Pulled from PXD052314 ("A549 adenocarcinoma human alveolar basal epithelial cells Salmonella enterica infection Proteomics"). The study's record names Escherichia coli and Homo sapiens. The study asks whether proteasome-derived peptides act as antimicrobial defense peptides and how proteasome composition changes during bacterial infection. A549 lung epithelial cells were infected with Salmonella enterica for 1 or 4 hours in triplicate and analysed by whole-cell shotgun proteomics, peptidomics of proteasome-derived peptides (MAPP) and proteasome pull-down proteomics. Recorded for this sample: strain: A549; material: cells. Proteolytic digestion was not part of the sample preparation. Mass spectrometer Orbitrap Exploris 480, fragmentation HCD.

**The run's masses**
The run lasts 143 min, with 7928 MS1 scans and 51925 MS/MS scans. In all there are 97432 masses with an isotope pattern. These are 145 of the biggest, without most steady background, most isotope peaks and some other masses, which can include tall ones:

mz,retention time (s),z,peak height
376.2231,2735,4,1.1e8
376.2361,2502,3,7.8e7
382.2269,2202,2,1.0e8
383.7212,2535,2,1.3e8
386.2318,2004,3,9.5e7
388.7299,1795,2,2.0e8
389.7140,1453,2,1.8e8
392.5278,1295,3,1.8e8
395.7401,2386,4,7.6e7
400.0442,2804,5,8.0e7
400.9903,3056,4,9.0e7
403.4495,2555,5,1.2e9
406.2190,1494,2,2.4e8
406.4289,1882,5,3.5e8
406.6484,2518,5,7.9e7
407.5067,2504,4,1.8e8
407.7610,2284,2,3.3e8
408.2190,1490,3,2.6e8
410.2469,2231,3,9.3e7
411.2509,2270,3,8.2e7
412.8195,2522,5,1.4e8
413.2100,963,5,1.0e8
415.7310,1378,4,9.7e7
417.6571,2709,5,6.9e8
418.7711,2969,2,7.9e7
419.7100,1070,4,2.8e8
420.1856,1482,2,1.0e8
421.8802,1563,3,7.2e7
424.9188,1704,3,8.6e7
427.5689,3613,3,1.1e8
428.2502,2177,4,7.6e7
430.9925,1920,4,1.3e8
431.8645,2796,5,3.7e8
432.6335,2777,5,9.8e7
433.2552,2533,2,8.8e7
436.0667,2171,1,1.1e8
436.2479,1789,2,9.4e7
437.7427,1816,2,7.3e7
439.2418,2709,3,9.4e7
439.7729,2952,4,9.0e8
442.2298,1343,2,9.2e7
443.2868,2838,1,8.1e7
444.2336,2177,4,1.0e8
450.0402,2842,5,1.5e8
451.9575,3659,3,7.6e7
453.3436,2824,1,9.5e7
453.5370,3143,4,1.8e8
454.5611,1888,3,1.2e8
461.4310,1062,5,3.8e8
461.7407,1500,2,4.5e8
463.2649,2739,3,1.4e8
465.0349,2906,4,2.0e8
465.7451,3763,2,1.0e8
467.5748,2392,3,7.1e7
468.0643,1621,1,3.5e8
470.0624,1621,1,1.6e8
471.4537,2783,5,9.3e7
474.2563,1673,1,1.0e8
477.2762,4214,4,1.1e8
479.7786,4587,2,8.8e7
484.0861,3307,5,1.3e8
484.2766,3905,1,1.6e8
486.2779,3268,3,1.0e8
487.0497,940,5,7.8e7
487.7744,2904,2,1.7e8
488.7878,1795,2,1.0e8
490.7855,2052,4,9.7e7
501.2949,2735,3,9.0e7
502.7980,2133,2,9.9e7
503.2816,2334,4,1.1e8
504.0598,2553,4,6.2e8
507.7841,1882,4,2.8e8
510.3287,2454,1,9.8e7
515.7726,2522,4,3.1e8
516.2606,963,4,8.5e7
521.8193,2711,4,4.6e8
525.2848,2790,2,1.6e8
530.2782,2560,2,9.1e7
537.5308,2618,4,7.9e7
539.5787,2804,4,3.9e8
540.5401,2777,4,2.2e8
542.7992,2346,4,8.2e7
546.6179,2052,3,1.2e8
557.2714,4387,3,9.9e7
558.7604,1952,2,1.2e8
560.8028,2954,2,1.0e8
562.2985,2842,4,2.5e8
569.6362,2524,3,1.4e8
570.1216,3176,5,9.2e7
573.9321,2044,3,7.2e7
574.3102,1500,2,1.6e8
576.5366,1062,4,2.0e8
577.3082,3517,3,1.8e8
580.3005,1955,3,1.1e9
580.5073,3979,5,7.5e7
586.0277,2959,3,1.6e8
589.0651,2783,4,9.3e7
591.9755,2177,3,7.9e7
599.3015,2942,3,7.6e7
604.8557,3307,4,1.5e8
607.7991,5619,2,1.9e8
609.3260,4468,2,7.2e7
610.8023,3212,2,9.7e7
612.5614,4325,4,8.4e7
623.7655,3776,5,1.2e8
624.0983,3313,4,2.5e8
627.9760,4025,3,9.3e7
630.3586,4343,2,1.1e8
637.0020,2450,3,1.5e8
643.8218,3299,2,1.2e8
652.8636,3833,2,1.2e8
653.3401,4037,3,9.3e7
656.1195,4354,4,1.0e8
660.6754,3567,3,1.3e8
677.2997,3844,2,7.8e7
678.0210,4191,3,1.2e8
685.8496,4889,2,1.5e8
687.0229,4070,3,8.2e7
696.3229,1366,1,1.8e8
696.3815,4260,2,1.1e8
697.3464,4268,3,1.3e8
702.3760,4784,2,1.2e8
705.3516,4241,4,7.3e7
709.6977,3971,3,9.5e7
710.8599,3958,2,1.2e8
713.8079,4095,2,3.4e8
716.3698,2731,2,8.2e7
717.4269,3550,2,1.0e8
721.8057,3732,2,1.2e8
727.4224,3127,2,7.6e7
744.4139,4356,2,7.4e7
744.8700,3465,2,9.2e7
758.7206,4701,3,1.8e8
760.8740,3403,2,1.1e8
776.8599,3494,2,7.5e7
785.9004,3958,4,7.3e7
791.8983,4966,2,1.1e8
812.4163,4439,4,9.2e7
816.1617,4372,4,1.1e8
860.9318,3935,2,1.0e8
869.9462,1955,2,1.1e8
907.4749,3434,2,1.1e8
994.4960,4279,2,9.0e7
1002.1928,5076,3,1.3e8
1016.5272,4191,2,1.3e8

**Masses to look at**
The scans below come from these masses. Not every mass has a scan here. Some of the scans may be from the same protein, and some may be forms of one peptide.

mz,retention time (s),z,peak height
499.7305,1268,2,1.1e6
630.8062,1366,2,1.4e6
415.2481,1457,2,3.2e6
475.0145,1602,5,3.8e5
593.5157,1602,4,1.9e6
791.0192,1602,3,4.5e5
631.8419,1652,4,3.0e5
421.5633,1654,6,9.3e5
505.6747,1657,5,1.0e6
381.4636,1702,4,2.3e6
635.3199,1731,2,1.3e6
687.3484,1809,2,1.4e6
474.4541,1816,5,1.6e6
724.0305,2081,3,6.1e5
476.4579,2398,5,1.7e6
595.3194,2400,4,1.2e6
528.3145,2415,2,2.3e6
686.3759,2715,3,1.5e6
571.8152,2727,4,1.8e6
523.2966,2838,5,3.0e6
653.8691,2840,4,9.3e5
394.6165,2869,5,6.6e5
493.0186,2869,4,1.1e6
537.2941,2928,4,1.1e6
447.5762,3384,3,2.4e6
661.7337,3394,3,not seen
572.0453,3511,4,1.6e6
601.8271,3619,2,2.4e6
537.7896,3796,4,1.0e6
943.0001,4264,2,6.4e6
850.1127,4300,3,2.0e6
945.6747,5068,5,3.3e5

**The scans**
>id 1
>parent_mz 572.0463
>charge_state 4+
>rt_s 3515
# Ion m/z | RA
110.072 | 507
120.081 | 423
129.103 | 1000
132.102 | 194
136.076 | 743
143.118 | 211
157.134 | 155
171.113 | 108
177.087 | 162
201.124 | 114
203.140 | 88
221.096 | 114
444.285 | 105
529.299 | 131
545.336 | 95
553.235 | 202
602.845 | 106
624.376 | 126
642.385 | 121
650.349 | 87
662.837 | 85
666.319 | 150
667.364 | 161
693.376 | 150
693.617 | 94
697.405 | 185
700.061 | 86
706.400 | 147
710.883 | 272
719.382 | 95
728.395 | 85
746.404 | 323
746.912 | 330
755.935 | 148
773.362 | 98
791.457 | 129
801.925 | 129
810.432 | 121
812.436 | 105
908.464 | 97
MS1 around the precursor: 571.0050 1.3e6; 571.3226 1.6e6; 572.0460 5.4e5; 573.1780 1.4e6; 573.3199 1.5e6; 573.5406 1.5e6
Best candidate: (ac)-SHQTGIQASEDVKEIFARAR [90%]
Protein: Twinfilin-1 (TWF1, Q12792)
Fragment matches: 110.072 -> imm. H | 120.081 -> imm. F | 545.336 -> y9++ | 553.235 -> b5 | 602.845 -> y10++ | 666.319 -> b6 | 667.364 -> y11++ | 710.883 -> y12++ | 719.382 -> y19+++ | 746.404 -> y13++ | 801.925 -> y14-NH3++ | 810.432 -> y14++

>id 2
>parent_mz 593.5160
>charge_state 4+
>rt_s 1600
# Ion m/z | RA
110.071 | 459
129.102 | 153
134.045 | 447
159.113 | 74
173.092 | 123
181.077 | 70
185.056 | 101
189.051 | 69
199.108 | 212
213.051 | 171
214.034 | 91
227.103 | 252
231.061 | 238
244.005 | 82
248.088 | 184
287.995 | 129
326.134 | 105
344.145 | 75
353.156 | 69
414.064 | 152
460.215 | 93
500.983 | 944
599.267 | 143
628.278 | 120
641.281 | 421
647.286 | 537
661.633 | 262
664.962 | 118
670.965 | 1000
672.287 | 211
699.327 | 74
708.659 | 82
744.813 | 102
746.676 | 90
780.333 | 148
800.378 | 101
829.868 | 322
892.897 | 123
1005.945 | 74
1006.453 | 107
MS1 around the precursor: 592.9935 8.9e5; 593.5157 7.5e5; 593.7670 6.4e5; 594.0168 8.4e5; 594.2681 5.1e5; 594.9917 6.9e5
Best candidate: PESKDDKHGSYEDAVHSGALND [99%]
Protein: T-complex protein 1 subunit alpha (TCP1, P17987)
Fragment matches: 110.071 -> imm. H | 134.045 -> y1 | 199.108 -> a2 | 227.103 -> b2 | 231.061 -> y2-NH3 | 248.088 -> y2 | 344.145 -> y3-NH3 | 353.156 -> internal HSGA | 460.215 -> b8-H2O++ | 599.267 -> b16+++ | 628.278 -> b17+++ | 647.286 -> b18+++ | 670.965 -> b19+++ | 672.287 -> b6 | 708.659 -> b20+++ | 744.813 -> b13++ | 746.676 -> b21+++ | 780.333 -> b14++ | 800.378 -> b7 | 829.868 -> b15++ | 1005.945 -> b19++ | 1006.453 -> b19++ 13C

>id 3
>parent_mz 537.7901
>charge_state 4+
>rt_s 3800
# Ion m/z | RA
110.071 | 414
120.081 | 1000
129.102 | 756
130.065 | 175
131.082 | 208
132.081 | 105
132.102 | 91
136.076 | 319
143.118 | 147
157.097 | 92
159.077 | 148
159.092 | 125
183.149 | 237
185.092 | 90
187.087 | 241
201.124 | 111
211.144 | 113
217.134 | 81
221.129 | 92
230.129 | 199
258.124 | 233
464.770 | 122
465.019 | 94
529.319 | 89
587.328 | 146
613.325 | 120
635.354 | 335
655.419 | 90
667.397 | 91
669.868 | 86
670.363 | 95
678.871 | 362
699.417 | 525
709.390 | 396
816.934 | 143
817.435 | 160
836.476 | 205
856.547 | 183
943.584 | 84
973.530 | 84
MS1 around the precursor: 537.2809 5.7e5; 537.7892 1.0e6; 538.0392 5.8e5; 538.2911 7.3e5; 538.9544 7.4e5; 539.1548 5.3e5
Best candidate: SAFPLSQPFSLHHPSRIQV [90%]
Protein: Cell cycle and apoptosis regulator protein 2 (CCAR2, Q8N163)
Fragment matches: 110.071 -> imm. H | 120.081 -> imm. F | 131.082 -> a2 | 159.077 -> b2 | 587.328 -> y10++ | 699.417 -> y6 | 709.390 -> y12++ | 816.934 -> y14++ | 817.435 -> y14++ 13C | 836.476 -> y7 | 973.530 -> y8

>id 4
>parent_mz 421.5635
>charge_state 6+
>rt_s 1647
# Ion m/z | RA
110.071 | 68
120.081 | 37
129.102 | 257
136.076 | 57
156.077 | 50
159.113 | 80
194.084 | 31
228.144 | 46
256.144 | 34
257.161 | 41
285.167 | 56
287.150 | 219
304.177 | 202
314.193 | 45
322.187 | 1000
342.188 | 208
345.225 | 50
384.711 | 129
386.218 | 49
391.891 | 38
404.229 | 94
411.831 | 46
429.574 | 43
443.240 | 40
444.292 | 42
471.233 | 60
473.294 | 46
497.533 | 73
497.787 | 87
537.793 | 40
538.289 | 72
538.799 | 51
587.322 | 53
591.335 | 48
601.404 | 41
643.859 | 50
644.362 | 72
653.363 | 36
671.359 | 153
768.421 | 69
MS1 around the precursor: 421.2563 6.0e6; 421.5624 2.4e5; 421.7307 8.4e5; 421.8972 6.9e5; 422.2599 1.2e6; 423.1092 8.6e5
Best candidate: RAGGEPWGAKKPRHDLPPYRVH [90%]
Protein: Cell cycle and apoptosis regulator protein 2 (CCAR2, Q8N163)
Fragment matches: 110.071 -> imm. H | 136.076 -> imm. Y | 156.077 -> y1 | 228.144 -> b2 | 257.161 -> internal GAK | 285.167 -> b3 | 314.193 -> a4 | 342.188 -> b4 | 384.711 -> y6++ | 443.240 -> internal WGAK | 471.233 -> b5 | 671.359 -> y5 | 768.421 -> y6

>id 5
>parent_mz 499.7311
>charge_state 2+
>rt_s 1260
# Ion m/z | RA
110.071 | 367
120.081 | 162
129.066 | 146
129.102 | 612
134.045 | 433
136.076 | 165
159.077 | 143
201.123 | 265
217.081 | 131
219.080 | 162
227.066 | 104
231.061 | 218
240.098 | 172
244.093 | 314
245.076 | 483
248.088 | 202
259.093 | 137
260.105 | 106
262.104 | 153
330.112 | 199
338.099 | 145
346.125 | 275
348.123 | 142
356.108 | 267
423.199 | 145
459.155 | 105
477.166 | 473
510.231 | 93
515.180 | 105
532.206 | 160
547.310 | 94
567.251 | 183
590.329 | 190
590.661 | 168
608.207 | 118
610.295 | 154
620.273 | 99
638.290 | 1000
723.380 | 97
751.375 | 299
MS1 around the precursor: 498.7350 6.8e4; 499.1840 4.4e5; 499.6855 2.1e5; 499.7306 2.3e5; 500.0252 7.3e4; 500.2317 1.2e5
Best candidate: DAVHSGALND [99%]
Protein: T-complex protein 1 subunit alpha (TCP1, P17987)
Fragment matches: 110.071 -> imm. H | 134.045 -> y1 | 159.077 -> a2 | 231.061 -> y2-NH3 | 248.088 -> y2 | 423.199 -> b4 | 510.231 -> b5 | 567.251 -> b6 | 610.295 -> a7 | 620.273 -> b7-H2O | 638.290 -> b7 | 723.380 -> a8 | 751.375 -> b8

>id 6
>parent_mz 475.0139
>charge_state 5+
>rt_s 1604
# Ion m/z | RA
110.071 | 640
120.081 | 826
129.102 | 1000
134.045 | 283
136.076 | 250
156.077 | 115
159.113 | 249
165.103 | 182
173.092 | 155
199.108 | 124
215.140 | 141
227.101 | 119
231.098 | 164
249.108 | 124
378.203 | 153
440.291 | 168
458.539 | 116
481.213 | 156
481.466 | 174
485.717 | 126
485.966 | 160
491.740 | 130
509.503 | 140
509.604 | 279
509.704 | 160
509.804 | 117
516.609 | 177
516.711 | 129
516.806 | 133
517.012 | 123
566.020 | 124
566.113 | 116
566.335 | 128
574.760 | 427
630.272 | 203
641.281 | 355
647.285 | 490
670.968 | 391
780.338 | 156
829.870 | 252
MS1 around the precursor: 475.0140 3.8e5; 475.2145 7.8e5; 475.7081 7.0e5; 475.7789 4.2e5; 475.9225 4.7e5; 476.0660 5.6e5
Same neutral mass as scan 2, in a different charge state and at about the same time. The peaks in common include scan 2's b2, b14++, b15++, b18+++, b19+++ and y1.
Best candidate: PESKDDKHGSYEDAVHSGALND [90%]
Protein: T-complex protein 1 subunit alpha (TCP1, P17987)
Fragment matches: 110.071 -> imm. H | 134.045 -> y1 | 136.076 -> imm. Y | 199.108 -> a2 | 227.101 -> b2 | 458.539 -> b12+++ | 647.285 -> b18+++ | 670.968 -> b19+++ | 780.338 -> b14++ | 829.870 -> b15++

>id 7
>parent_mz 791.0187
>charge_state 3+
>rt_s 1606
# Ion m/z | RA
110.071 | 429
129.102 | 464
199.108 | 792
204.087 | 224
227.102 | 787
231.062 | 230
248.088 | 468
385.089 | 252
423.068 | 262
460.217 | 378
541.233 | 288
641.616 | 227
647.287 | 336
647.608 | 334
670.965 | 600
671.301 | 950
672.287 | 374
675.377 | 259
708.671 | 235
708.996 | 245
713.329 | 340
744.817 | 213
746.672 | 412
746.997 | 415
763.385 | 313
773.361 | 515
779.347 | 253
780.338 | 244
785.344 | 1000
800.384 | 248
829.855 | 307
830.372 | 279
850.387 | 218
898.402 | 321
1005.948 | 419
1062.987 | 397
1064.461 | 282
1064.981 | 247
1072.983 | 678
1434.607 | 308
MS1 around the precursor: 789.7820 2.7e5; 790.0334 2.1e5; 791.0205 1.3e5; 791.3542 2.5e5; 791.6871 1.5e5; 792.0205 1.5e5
The same neutral mass as scan 2, at another charge and at about the same time. Recurring here: that scan's b2, b6, b7, b13++, b14++, b19++ and y2.
Best candidate: PESKDDKHGSYEDAVHSGALND [90%]
Protein: T-complex protein 1 subunit alpha (TCP1, P17987)
Fragment matches: 110.071 -> imm. H | 199.108 -> a2 | 227.102 -> b2 | 231.062 -> y2-NH3 | 248.088 -> y2 | 460.217 -> b8-H2O++ | 672.287 -> b6 | 713.329 -> y7 | 744.817 -> b13++ | 780.338 -> b14++ | 785.344 -> p-NH3+++ | 800.384 -> b7 | 850.387 -> y16++ | 898.402 -> b16++ | 1005.948 -> b19++ | 1064.461 -> b10-NH3 | 1072.983 -> y20++ | 1434.607 -> y14

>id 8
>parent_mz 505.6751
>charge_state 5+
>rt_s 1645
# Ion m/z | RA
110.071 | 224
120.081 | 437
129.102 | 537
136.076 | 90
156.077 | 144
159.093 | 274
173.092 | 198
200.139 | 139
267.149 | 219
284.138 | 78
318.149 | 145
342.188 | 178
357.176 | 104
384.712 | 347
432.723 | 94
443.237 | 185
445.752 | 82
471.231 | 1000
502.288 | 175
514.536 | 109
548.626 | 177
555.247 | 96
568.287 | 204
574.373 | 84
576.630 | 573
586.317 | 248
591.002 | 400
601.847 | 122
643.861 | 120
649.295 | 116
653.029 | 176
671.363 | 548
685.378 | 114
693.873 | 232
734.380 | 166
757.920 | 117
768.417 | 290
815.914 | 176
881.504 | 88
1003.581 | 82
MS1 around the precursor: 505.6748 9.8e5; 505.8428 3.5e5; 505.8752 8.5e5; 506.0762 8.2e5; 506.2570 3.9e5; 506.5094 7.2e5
Same neutral mass as scan 4, at another charge and at about the same time. The peaks in common include that scan's b4, b5, y1, y5, y6 and y6++.
Best candidate: RAGGEPWGAKKPRHDLPPYRVH [90%]
Protein: Cell cycle and apoptosis regulator protein 2 (CCAR2, Q8N163)
Fragment matches: 110.071 -> imm. H | 136.076 -> imm. Y | 156.077 -> y1 | 159.093 -> imm. W | 200.139 -> internal AK | 284.138 -> internal PW | 342.188 -> b4 | 384.712 -> y6++ | 443.237 -> a5 | 471.231 -> b5 | 548.626 -> b15+++ | 568.287 -> b6 | 586.317 -> b16+++ | 591.002 -> y15+++ | 653.029 -> y16+++ | 671.363 -> y5 | 685.378 -> y17+++ | 693.873 -> y11++ | 757.920 -> y12++ | 768.417 -> y6 | 881.504 -> y7

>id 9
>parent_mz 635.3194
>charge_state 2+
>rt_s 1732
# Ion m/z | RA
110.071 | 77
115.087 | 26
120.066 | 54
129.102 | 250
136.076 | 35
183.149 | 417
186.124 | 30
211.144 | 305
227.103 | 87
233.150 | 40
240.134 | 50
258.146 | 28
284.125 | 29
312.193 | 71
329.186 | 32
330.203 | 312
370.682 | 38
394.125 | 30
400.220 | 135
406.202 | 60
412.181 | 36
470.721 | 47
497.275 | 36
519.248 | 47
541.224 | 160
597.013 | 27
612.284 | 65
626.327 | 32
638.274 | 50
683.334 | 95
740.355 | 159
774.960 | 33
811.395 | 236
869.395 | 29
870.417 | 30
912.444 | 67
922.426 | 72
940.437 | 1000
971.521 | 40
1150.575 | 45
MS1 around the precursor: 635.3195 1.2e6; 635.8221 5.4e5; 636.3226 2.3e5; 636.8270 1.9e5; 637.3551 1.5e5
Best candidate: KEAAPDAGAEPIT [99%]
Protein: Cell cycle and apoptosis regulator protein 2 (CCAR2, Q8N163)
Fragment matches: 120.066 -> y1 | 183.149 -> internal PI-CO | 211.144 -> internal PI | 227.103 -> internal EP | 233.150 -> y2 | 240.134 -> b2-H2O | 258.146 -> b2 | 284.125 -> internal APD | 312.193 -> y3-H2O | 329.186 -> b3 | 330.203 -> y3 | 370.682 -> b8++ | 400.220 -> b4 | 406.202 -> b9++ | 412.181 -> internal PDAGA | 470.721 -> b10++ | 497.275 -> b5 | 519.248 -> b11++ | 541.224 -> internal PDAGAE | 683.334 -> b7 | 740.355 -> b8 | 811.395 -> b9 | 870.417 -> y9 | 912.444 -> a10 | 922.426 -> b10-H2O | 940.437 -> b10 | 1150.575 -> b12

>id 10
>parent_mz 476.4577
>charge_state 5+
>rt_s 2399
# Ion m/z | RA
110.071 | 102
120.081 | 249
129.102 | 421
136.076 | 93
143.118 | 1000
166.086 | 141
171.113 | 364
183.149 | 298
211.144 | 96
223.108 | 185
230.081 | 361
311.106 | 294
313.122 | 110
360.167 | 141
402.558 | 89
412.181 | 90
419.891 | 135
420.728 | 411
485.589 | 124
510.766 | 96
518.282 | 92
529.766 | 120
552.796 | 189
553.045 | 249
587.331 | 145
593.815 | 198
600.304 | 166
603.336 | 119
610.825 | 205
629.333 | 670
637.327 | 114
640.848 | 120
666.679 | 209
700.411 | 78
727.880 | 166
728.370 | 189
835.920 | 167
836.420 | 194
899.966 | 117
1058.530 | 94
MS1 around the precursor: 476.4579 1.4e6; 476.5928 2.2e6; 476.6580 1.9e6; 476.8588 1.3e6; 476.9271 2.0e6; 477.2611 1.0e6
Best candidate: AVPIAQKSEPHSLSSEALMRRA [90%]
Protein: Diablo IAP-binding mitochondrial protein (DIABLO, Q9NR28)
Fragment matches: 110.071 -> imm. H | 143.118 -> a2 | 171.113 -> b2 | 485.589 -> y13+++ | 510.766 -> y9++ | 610.825 -> y11++ | 666.679 -> y18+++ | 727.880 -> y13++ | 835.920 -> y15++ | 836.420 -> y15++ 13C | 899.966 -> y16++
Probable co-eluting peptide: GLAKDDQLKVHGF, 3+, precursor 476.59. Ions: 166.086 -> y1 | 223.108 -> y2 | 360.167 -> y3 | 587.331 -> y5 | 700.411 -> y6 | 1058.530 -> y9

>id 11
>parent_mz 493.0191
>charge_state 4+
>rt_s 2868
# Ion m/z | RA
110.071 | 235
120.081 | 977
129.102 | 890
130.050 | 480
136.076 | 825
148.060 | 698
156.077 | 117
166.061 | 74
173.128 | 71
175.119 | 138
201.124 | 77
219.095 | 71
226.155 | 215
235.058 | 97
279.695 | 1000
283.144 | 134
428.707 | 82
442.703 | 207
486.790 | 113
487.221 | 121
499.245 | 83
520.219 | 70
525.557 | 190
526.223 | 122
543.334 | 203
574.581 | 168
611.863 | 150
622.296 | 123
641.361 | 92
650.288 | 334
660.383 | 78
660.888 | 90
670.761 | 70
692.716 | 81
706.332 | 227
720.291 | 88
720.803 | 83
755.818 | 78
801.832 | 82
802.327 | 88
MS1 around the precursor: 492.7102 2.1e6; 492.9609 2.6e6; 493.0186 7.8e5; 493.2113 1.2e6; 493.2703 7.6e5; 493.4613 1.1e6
Best candidate: (ac)-SRGGSYPHLLWDVRKR [99%]
Protein: DDB1- and CUL4-associated factor 6 (DCAF6, Q58WW2)
Fragment matches: 110.071 -> imm. H | 130.050 -> b1 | 136.076 -> imm. Y | 175.119 -> y1 | 279.695 -> y4++ | 442.703 -> b8++ | 486.790 -> y7++ | 487.221 -> b5 | 499.245 -> b9++ | 543.334 -> y8++ | 611.863 -> y9++ | 622.296 -> a6 | 650.288 -> b6 | 660.383 -> y10++ | 660.888 -> y10++ 13C | 706.332 -> b12++

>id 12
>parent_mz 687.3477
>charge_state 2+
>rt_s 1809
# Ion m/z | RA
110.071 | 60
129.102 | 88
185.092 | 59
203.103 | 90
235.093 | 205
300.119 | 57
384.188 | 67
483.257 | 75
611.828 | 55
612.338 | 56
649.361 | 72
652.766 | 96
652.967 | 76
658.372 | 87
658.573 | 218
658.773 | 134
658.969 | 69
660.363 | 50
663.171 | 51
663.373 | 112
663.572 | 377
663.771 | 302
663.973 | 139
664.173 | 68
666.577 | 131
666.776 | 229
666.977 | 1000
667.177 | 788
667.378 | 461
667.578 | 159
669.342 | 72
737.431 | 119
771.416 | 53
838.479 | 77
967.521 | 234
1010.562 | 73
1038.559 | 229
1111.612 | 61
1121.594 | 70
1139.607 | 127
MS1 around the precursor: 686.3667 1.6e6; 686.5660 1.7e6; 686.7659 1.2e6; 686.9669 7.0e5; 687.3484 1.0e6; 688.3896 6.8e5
Best candidate: LIRGPAETEATTD [90%]
Protein: Twinfilin-1 (TWF1, Q12792)
Fragment matches: 235.093 -> y2 | 611.828 -> b12-H2O++ | 737.431 -> b7 | 838.479 -> b8 | 967.521 -> b9 | 1010.562 -> a10 | 1038.559 -> b10 | 1111.612 -> a11 | 1121.594 -> b11-H2O | 1139.607 -> b11

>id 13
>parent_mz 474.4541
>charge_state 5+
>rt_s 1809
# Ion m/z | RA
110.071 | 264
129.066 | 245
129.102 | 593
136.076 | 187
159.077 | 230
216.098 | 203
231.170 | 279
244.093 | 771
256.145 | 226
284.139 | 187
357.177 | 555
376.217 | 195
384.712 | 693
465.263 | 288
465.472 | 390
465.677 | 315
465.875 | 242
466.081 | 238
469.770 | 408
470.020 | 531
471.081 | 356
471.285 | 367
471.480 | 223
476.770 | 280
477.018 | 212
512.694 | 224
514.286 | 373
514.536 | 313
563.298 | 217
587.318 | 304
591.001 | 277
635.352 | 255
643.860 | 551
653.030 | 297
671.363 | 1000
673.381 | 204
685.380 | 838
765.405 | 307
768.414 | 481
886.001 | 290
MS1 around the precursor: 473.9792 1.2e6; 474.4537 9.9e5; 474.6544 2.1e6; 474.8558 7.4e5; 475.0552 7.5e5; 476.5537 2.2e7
Against scan 4, this peptide measures about 156.10 Da lighter. Shared peaks include that scan's y5, y6 and y6++. Shifted by that mass: that scan's b3 to 129.066 (b2 here).
Best candidate: AGGEPWGAKKPRHDLPPYRVH [90%]
Protein: Cell cycle and apoptosis regulator protein 2 (CCAR2, Q8N163)
Fragment matches: 110.071 -> imm. H | 129.066 -> b2 | 136.076 -> imm. Y | 244.093 -> internal GGE | 384.712 -> y6++ | 591.001 -> y15+++ | 653.030 -> y16+++ | 671.363 -> y5 | 685.380 -> y17+++ | 768.414 -> y6 | 886.001 -> y15++

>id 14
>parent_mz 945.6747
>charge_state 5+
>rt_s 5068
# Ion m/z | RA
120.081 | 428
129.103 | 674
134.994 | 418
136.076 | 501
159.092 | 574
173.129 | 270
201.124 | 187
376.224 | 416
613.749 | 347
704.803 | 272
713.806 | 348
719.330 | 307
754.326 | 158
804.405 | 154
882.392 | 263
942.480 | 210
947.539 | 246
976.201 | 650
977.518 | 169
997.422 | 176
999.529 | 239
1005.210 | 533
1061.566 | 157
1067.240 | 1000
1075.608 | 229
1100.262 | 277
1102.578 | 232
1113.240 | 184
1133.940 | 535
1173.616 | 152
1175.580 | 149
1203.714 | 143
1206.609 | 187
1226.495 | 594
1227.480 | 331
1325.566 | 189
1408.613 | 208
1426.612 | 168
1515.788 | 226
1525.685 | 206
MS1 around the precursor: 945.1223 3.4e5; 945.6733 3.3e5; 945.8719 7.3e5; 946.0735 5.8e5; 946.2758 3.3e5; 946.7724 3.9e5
Best candidate: none found

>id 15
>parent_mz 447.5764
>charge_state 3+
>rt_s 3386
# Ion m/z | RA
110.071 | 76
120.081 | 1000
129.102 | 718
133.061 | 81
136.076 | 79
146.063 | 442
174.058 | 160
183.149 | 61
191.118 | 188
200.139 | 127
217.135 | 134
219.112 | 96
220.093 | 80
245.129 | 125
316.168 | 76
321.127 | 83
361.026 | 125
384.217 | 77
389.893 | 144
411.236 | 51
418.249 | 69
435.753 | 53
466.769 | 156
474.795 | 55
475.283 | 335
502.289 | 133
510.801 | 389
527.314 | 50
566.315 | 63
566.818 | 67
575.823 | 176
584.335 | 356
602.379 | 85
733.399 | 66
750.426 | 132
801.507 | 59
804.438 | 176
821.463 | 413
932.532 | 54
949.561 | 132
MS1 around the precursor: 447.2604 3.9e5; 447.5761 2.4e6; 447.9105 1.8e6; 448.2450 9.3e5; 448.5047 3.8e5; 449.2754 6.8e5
Best candidate: (ac)-MFAKAFRVKSN [99%]
Protein: Eukaryotic translation initiation factor 2D (EIF2D, P41214)
Fragment matches: 120.081 -> imm. F | 133.061 -> y1 | 146.063 -> a1 | 174.058 -> b1 | 191.118 -> internal FA-CO | 200.139 -> internal AK | 219.112 -> internal FA | 220.093 -> y2 | 321.127 -> b2 | 389.893 -> y10+++ | 411.236 -> y7++ | 466.769 -> y8-NH3++ | 475.283 -> y8++ | 502.289 -> y9-NH3++ | 510.801 -> y9++ | 575.823 -> y10-NH3++ | 584.335 -> y10++ | 733.399 -> y6-NH3 | 750.426 -> y6 | 804.438 -> y7-NH3 | 821.463 -> y7 | 932.532 -> y8-NH3 | 949.561 -> y8

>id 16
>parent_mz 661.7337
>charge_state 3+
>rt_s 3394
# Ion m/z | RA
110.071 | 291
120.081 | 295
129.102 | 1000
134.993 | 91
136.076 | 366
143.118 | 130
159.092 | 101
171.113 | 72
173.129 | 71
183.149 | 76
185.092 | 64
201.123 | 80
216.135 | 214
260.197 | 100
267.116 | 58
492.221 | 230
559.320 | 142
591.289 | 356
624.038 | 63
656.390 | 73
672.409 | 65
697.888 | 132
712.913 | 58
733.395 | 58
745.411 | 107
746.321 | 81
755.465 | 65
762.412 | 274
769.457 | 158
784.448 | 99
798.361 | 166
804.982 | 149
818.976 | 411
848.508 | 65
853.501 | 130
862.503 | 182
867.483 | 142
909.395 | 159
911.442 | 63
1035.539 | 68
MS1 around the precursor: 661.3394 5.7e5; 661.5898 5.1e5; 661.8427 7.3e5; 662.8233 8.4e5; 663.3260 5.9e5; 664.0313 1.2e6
Best candidate: no reliable match

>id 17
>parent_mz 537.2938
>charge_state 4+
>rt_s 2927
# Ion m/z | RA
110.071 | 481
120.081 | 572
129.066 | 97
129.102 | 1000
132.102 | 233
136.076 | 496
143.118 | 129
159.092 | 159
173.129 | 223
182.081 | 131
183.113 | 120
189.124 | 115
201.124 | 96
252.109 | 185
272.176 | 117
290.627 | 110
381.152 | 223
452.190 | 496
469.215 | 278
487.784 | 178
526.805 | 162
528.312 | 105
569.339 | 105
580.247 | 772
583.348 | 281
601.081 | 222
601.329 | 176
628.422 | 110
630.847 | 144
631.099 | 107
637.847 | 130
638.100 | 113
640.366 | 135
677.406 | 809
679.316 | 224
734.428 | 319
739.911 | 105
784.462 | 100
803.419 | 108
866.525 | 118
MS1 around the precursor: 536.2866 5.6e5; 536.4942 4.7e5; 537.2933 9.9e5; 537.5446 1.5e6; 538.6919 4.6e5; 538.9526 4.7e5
Best candidate: HNEAQVNPERKNLKWIGL [90%]
Protein: T-complex protein 1 subunit alpha (TCP1, P17987)
Fragment matches: 110.071 -> imm. H | 132.102 -> y1 | 159.092 -> imm. W | 189.124 -> y2 | 252.109 -> b2 | 290.627 -> b5++ | 381.152 -> b3 | 452.190 -> b4 | 580.247 -> b5 | 677.406 -> y11++ | 679.316 -> b6 | 734.428 -> y12++

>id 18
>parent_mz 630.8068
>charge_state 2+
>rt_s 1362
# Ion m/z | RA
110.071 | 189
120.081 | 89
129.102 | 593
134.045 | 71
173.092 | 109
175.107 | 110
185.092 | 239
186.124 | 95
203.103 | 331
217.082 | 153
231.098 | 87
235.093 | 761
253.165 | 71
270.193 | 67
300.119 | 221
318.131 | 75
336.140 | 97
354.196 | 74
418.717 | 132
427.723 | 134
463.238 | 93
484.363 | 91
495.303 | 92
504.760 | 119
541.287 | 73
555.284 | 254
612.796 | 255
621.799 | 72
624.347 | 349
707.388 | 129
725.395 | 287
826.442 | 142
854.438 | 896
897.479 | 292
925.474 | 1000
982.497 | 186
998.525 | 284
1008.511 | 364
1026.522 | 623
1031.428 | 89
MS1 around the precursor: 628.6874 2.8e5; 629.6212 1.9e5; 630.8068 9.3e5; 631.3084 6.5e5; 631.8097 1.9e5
Relative to scan 12, the neutral mass is about 113.08 Da lighter. Recurring here: scan 12's y2. Shifted by that mass: that scan's b7 to 624.347 (b6 here), b8 to 725.395 (b7 here), b9 to 854.438 (b8 here), b10 to 925.474 (b9 here), b11 to 1026.522 (b10 here).
Best candidate: IRGPAETEATTD [99%]
Protein: Twinfilin-1 (TWF1, Q12792)
Fragment matches: 134.045 -> y1 | 173.092 -> internal AT | 175.107 -> internal TT-CO | 185.092 -> internal TT-H2O | 203.103 -> internal TT | 217.082 -> y2-H2O | 231.098 -> internal ET | 235.093 -> y2 | 253.165 -> b2-NH3 | 270.193 -> b2 | 318.131 -> y3-H2O | 336.140 -> y3 | 354.196 -> b7-H2O++ | 418.717 -> b8-H2O++ | 427.723 -> b8++ | 463.238 -> b9++ | 495.303 -> b5 | 504.760 -> b10-H2O++ | 555.284 -> b11-H2O++ | 621.799 -> p-H2O++ | 624.347 -> b6 | 707.388 -> b7-H2O | 725.395 -> b7 | 826.442 -> a8 | 854.438 -> b8 | 897.479 -> a9 | 925.474 -> b9 | 998.525 -> a10 | 1008.511 -> b10-H2O | 1026.522 -> b10

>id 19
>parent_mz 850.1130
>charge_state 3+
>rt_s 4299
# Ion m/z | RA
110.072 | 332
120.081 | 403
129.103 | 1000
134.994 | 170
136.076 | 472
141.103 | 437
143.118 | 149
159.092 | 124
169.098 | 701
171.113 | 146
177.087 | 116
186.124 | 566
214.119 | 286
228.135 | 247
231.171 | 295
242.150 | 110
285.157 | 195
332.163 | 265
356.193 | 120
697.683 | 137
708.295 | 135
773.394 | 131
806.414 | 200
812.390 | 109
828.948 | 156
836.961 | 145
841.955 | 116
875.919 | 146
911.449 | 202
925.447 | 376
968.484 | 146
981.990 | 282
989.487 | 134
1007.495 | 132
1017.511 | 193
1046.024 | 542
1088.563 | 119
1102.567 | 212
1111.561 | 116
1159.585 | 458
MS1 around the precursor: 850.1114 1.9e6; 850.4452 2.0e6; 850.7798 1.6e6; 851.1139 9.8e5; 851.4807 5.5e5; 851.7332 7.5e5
Best candidate: PAYFNDSQRQATKDAGVIAGLNVL [90%]
Protein: Heat shock 70 kDa protein 1A (HSPA1A, P0DMV8) (or a close relative)
Fragment matches: 120.081 -> imm. F | 136.076 -> imm. Y | 141.103 -> a2 | 143.118 -> internal GL-CO | 169.098 -> b2 | 171.113 -> internal GL | 186.124 -> internal NV-CO | 214.119 -> internal NV | 228.135 -> internal LN | 231.171 -> y2 | 242.150 -> internal IAG | 285.157 -> internal GLN | 332.163 -> b3 | 356.193 -> internal AGLN | 708.295 -> b6 | 875.919 -> b16++ | 925.447 -> b17++ | 981.990 -> b18++ | 1017.511 -> b19++ | 1046.024 -> b20++ | 1102.567 -> b21++ | 1159.585 -> b22++

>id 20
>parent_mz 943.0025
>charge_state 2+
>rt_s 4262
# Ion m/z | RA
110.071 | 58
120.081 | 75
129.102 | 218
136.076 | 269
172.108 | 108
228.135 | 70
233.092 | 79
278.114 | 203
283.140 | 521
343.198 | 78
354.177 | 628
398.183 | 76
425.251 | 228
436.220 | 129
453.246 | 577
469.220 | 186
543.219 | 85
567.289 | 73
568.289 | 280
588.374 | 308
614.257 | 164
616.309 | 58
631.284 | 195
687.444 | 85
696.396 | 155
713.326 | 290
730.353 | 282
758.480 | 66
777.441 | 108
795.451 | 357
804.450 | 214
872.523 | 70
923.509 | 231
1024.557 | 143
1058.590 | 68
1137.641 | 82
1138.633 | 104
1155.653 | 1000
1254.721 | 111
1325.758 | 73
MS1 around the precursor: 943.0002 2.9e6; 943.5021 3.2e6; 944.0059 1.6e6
Best candidate: YNPGQAVPWNAVKVQTL [99%]
Protein: Cell cycle and apoptosis regulator protein 2 (CCAR2, Q8N163)
Fragment matches: 136.076 -> imm. Y | 228.135 -> internal VQ | 278.114 -> b2 | 283.140 -> internal PGQ | 343.198 -> y3-H2O | 354.177 -> internal PGQA | 398.183 -> internal PWN | 453.246 -> internal PGQAV | 469.220 -> internal PWNA | 543.219 -> b5-NH3 | 568.289 -> internal PWNAV | 588.374 -> y5 | 614.257 -> b6-NH3 | 631.284 -> b6 | 687.444 -> y6 | 713.326 -> b7-NH3 | 730.353 -> b7 | 758.480 -> y7 | 795.451 -> y15-H2O++ | 804.450 -> y15++ | 872.523 -> y8 | 1137.641 -> y10-H2O | 1138.633 -> y10-NH3 | 1155.653 -> y10 | 1254.721 -> y11 | 1325.758 -> y12

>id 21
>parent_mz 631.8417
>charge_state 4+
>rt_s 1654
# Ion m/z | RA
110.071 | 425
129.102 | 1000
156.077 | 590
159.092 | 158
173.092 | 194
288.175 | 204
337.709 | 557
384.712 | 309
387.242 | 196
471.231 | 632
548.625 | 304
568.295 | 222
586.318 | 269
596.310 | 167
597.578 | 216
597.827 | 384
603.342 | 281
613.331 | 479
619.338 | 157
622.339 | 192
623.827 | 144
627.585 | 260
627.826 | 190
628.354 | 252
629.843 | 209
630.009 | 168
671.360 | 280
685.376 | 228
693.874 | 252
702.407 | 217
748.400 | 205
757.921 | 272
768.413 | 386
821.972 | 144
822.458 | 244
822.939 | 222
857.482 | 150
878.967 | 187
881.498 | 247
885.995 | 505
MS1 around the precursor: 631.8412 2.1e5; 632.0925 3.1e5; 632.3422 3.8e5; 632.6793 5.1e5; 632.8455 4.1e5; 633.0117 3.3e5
Same neutral mass as scan 4, in a different charge state and at about the same time. Shared peaks include that scan's b5, y1, y5, y6 and y6++.
Best candidate: RAGGEPWGAKKPRHDLPPYRVH [99%]
Protein: Cell cycle and apoptosis regulator protein 2 (CCAR2, Q8N163)
Fragment matches: 110.071 -> imm. H | 156.077 -> y1 | 159.092 -> imm. W | 384.712 -> y6++ | 471.231 -> b5 | 548.625 -> b15+++ | 586.318 -> b16+++ | 627.585 -> p-NH3++++ | 671.360 -> y5 | 685.376 -> y17+++ | 693.874 -> y11++ | 757.921 -> y12++ | 768.413 -> y6 | 821.972 -> y13++ | 857.482 -> y14++ | 878.967 -> b16++ | 881.498 -> y7 | 885.995 -> y15++

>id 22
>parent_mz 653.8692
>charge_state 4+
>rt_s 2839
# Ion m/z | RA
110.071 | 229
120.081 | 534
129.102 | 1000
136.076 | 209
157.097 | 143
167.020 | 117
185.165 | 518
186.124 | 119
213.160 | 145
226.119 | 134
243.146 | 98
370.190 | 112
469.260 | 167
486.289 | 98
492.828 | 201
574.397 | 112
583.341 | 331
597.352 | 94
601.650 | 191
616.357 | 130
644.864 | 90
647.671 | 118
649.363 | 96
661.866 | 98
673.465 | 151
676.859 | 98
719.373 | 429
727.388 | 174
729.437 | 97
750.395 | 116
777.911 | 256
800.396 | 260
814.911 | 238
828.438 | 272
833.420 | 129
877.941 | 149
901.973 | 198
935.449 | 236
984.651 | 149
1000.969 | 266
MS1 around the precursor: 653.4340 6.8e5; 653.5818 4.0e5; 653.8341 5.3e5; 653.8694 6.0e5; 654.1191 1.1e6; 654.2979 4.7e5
Best candidate: SNGKPRDNKQAGVFEPTIVKVKSL [60%]
Protein: T-complex protein 1 subunit alpha (TCP1, P17987), if the peptide is right
Fragment matches: 120.081 -> imm. F | 492.828 -> y9++ | 574.397 -> y5 | 649.363 -> p-H2O++++ | 673.465 -> y6 | 676.859 -> b13++ | 750.395 -> b14++ | 814.911 -> b15++ | 984.651 -> y9

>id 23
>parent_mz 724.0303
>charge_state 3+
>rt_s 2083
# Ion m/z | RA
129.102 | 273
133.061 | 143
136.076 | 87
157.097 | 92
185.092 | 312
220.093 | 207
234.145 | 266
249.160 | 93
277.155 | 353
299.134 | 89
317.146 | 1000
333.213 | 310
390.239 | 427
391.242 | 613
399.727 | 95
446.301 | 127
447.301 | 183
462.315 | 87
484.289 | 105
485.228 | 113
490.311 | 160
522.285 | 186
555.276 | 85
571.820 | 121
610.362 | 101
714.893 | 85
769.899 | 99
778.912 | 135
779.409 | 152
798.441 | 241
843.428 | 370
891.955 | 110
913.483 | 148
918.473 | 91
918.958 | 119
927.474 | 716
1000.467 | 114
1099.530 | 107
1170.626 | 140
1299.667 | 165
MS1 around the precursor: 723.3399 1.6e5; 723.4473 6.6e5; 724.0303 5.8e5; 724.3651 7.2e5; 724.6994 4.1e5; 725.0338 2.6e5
Best candidate: RVVEKADSWVEKEEPAPSN [99%]
Protein: Cell cycle and apoptosis regulator protein 2 (CCAR2, Q8N163)
Fragment matches: 133.061 -> y1 | 157.097 -> internal PS-CO | 185.092 -> internal PS | 220.093 -> y2 | 299.134 -> y3-H2O | 317.146 -> y3 | 333.213 -> b6-H2O++ | 399.727 -> b7++ | 484.289 -> b4 | 769.899 -> b13-H2O++ | 778.912 -> b13++ | 779.409 -> b13++ 13C | 798.441 -> b7 | 843.428 -> b14++ | 891.955 -> b15++ | 918.473 -> b16-H2O++ | 918.958 -> b16-NH3++ | 927.474 -> b16++ | 1000.467 -> y9 | 1099.530 -> y10 | 1170.626 -> b10 | 1299.667 -> b11

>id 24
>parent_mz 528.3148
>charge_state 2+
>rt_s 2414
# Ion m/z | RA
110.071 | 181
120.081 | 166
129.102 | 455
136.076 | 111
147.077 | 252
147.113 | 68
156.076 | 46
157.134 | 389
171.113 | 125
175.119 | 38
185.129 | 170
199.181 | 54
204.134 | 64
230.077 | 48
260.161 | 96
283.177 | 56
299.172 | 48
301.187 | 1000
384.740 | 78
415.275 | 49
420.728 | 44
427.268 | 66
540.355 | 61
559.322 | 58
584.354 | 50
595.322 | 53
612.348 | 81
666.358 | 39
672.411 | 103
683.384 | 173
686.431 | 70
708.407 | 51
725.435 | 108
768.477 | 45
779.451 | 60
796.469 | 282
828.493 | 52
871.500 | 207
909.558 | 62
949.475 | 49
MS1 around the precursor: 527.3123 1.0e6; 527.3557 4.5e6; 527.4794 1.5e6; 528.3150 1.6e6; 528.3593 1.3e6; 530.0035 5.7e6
Best candidate: ALGQKQGILGA [99%]
Protein: Cell cycle and apoptosis regulator protein 2 (CCAR2, Q8N163)
Fragment matches: 147.077 -> y2 | 157.134 -> a2 | 185.129 -> b2 | 260.161 -> y3 | 299.172 -> internal LGQ | 427.268 -> internal LGQK | 666.358 -> b7-NH3 | 683.384 -> b7 | 768.477 -> a8 | 796.469 -> b8 | 871.500 -> y9 | 909.558 -> b9

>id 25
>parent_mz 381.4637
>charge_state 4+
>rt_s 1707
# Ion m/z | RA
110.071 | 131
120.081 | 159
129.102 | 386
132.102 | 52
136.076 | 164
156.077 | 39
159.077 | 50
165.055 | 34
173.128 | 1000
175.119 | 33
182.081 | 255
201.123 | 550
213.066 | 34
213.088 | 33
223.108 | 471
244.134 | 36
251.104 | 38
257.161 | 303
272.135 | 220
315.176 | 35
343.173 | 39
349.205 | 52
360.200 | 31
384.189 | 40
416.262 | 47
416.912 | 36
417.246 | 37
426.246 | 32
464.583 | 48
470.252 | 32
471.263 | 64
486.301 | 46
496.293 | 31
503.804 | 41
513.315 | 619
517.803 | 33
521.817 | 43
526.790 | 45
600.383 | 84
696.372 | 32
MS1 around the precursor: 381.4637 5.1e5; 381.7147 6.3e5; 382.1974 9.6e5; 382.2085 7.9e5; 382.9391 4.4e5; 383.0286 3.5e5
Best candidate: RDAKLDKAQIHDL [90%]
Protein: Heat shock 70 kDa protein 1A (HSPA1A, P0DMV8)
Fragment matches: 110.071 -> imm. H | 132.102 -> y1 | 272.135 -> b2 | 315.176 -> a3 | 343.173 -> b3 | 384.189 -> y3 | 426.246 -> b11+++ | 464.583 -> b12+++ | 470.252 -> y8++ | 471.263 -> b4 | 526.790 -> y9++ | 696.372 -> y6

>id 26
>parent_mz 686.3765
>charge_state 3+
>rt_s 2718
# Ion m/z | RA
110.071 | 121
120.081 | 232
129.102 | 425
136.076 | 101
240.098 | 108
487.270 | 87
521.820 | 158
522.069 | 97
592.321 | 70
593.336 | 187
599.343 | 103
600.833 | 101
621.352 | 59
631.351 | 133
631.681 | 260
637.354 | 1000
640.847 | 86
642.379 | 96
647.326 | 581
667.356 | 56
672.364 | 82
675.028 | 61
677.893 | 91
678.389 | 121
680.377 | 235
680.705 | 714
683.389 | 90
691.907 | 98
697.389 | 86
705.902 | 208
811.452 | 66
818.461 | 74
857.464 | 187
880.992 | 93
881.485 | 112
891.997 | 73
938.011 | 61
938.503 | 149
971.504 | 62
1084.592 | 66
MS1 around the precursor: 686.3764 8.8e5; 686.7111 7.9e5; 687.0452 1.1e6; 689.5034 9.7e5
Best candidate: (ac)-SQFKRQRINPLPGGRNF [90%]
Protein: Cell cycle and apoptosis regulator protein 2 (CCAR2, Q8N163)
Fragment matches: 120.081 -> imm. F | 240.098 -> b2-H2O | 487.270 -> b7++ | 592.321 -> b9-NH3++ | 600.833 -> b9++ | 640.847 -> b10-NH3++ | 647.326 -> y6 | 680.377 -> p-H2O+++ | 680.705 -> p-NH3+++ | 697.389 -> b11-NH3++ | 705.902 -> b11++ | 811.452 -> b14++ | 818.461 -> y14-NH3++ | 857.464 -> y8 | 880.992 -> b15-NH3++ | 891.997 -> y15-NH3++ | 938.011 -> b16-NH3++ | 971.504 -> y9 | 1084.592 -> y10

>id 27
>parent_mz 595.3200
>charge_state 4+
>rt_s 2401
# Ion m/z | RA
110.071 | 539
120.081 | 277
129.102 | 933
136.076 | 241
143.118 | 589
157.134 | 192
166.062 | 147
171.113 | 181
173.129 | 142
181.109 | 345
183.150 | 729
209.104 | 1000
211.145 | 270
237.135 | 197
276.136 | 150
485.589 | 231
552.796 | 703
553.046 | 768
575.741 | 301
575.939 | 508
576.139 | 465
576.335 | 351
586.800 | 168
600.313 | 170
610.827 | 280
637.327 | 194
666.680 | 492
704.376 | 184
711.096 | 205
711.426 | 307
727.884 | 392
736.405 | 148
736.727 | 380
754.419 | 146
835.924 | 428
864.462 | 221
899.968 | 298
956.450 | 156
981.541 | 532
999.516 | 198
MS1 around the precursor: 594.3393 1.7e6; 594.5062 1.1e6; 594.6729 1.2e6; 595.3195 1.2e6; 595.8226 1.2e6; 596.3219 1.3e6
Same neutral mass as scan 10, in a different charge state and at about the same time. The peaks in common include scan 10's b2, y11++, y13++, y13+++, y15++, y16++ and y18+++.
Best candidate: AVPIAQKSEPHSLSSEALMRRA [90%]
Protein: Diablo IAP-binding mitochondrial protein (DIABLO, Q9NR28)
Fragment matches: 110.071 -> imm. H | 143.118 -> a2 | 171.113 -> b2 | 485.589 -> y13+++ | 552.796 -> y20++++ | 553.046 -> y20++++ 13C | 600.313 -> y16+++ | 610.827 -> y11++ | 666.680 -> y18+++ | 704.376 -> y19+++ | 727.884 -> y13++ | 736.727 -> y20+++ | 835.924 -> y15++ | 899.968 -> y16++ | 999.516 -> y18++

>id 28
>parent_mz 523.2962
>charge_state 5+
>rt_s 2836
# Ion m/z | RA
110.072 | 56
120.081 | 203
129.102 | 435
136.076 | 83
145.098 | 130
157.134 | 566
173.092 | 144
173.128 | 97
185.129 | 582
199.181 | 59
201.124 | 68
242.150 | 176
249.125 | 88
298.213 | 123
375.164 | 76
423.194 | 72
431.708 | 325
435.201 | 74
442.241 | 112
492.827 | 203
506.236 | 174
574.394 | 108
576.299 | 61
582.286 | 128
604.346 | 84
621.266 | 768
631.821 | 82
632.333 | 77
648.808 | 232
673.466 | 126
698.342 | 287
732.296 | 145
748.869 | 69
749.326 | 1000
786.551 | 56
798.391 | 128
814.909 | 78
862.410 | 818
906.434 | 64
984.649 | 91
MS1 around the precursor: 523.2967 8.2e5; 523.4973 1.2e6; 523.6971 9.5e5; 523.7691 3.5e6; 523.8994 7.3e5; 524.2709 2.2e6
Best candidate: SNGKPRDNKQAGVFEPTIVKVKSL [60%]
Protein: T-complex protein 1 subunit alpha (TCP1, P17987), if the peptide is right
Fragment matches: 120.081 -> imm. F | 201.124 -> y2-H2O | 492.827 -> y9++ | 574.394 -> y5 | 673.466 -> y6 | 786.551 -> y7 | 814.909 -> b15++ | 984.649 -> y9
Probable co-eluting peptide: ALLQDAERM, 2+, precursor 523.77. Ions: 185.129 -> b2 | 298.213 -> b3 | 435.201 -> y3 | 621.266 -> y5 | 749.326 -> y6 | 862.410 -> y7

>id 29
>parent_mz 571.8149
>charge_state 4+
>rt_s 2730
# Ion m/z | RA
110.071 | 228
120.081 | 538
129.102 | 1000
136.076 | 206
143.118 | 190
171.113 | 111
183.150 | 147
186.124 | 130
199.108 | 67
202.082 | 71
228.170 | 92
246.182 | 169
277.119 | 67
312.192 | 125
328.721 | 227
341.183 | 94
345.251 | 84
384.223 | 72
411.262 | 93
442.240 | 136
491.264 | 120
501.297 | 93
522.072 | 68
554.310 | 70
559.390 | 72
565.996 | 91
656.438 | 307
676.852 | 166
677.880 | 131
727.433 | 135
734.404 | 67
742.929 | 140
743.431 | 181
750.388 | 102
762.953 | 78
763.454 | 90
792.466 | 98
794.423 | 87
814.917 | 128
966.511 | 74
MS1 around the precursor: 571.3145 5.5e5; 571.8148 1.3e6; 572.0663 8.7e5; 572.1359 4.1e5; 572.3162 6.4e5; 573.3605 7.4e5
Best candidate: SNGKPRDNKQAGVFEPTIVKV [90%]
Protein: T-complex protein 1 subunit alpha (TCP1, P17987)
Fragment matches: 120.081 -> imm. F | 202.082 -> b2 | 228.170 -> y2-H2O | 246.182 -> y2 | 312.192 -> internal PTI | 328.721 -> y6++ | 345.251 -> y3 | 411.262 -> internal PTIV | 442.240 -> internal NKQA | 559.390 -> y5 | 656.438 -> y6 | 676.852 -> b13++ | 750.388 -> b14++ | 814.917 -> b15++

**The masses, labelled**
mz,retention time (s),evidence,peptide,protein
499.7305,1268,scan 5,DAVHSGALND,TCP1
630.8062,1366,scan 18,IRGPAETEATTD,TWF1
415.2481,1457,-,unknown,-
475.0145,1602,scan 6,PESKDDKHGSYEDAVHSGALND,TCP1
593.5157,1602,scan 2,PESKDDKHGSYEDAVHSGALND,TCP1
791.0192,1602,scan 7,PESKDDKHGSYEDAVHSGALND,TCP1
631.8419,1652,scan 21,RAGGEPWGAKKPRHDLPPYRVH,CCAR2
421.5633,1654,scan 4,RAGGEPWGAKKPRHDLPPYRVH,CCAR2
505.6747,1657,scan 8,RAGGEPWGAKKPRHDLPPYRVH,CCAR2
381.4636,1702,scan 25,RDAKLDKAQIHDL,HSPA1A
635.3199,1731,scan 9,KEAAPDAGAEPIT,CCAR2
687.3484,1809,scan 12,LIRGPAETEATTD,TWF1
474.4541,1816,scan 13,AGGEPWGAKKPRHDLPPYRVH,CCAR2
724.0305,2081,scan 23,RVVEKADSWVEKEEPAPSN,CCAR2
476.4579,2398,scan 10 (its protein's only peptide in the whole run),AVPIAQKSEPHSLSSEALMRRA,DIABLO (rests on one peptide)
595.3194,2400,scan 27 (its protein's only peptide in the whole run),AVPIAQKSEPHSLSSEALMRRA,DIABLO (rests on one peptide)
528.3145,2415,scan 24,ALGQKQGILGA,CCAR2
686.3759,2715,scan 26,(ac)-SQFKRQRINPLPGGRNF,CCAR2
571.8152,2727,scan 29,SNGKPRDNKQAGVFEPTIVKV,TCP1
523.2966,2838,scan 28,SNGKPRDNKQAGVFEPTIVKVKSL (uncertain),"TCP1, if the peptide is right"
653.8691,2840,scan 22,SNGKPRDNKQAGVFEPTIVKVKSL (uncertain),"TCP1, if the peptide is right"
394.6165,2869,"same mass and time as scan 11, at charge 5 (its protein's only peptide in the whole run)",(ac)-SRGGSYPHLLWDVRKR,DCAF6 (rests on one peptide)
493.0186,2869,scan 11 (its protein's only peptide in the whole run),(ac)-SRGGSYPHLLWDVRKR,DCAF6 (rests on one peptide)
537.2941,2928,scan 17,HNEAQVNPERKNLKWIGL,TCP1
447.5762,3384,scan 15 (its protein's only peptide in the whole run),(ac)-MFAKAFRVKSN,EIF2D (rests on one peptide)
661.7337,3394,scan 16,unknown,-
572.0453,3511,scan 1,(ac)-SHQTGIQASEDVKEIFARAR,TWF1
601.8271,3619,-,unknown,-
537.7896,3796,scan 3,SAFPLSQPFSLHHPSRIQV,CCAR2
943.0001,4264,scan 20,YNPGQAVPWNAVKVQTL,CCAR2
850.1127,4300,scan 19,PAYFNDSQRQATKDAGVIAGLNVL,HSPA1A (or a close relative)
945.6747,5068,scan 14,unknown,-

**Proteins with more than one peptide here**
- Scans 1, 12 and 18: 3 peptides of Twinfilin-1 (TWF1, Q12792). These scans cover residues 2-21 and 338-350 of its 350 residues.
- Scans 2, 5, 6, 7, 17 and 29: 4 peptides of T-complex protein 1 subunit alpha (TCP1, P17987). These scans cover residues 471-488, 491-511 and 535-556 of its 556 residues. Scans 22 and 28 may belong here too.
- Scans 3, 4, 8, 9, 13, 20, 21, 23, 24 and 26: 8 peptides of Cell cycle and apoptosis regulator protein 2 (CCAR2, Q8N163). These scans cover residues 2-18, 100-116, 134-144, 206-227, 265-283, 287-299 and 905-923 of its 923 residues.
- Scans 19 and 25: 2 peptides of Heat shock 70 kDa protein 1A (HSPA1A, P0DMV8). These scans cover residues 147-170 and 322-334 of its 641 residues. 1 of the peptides could also come from a close relative.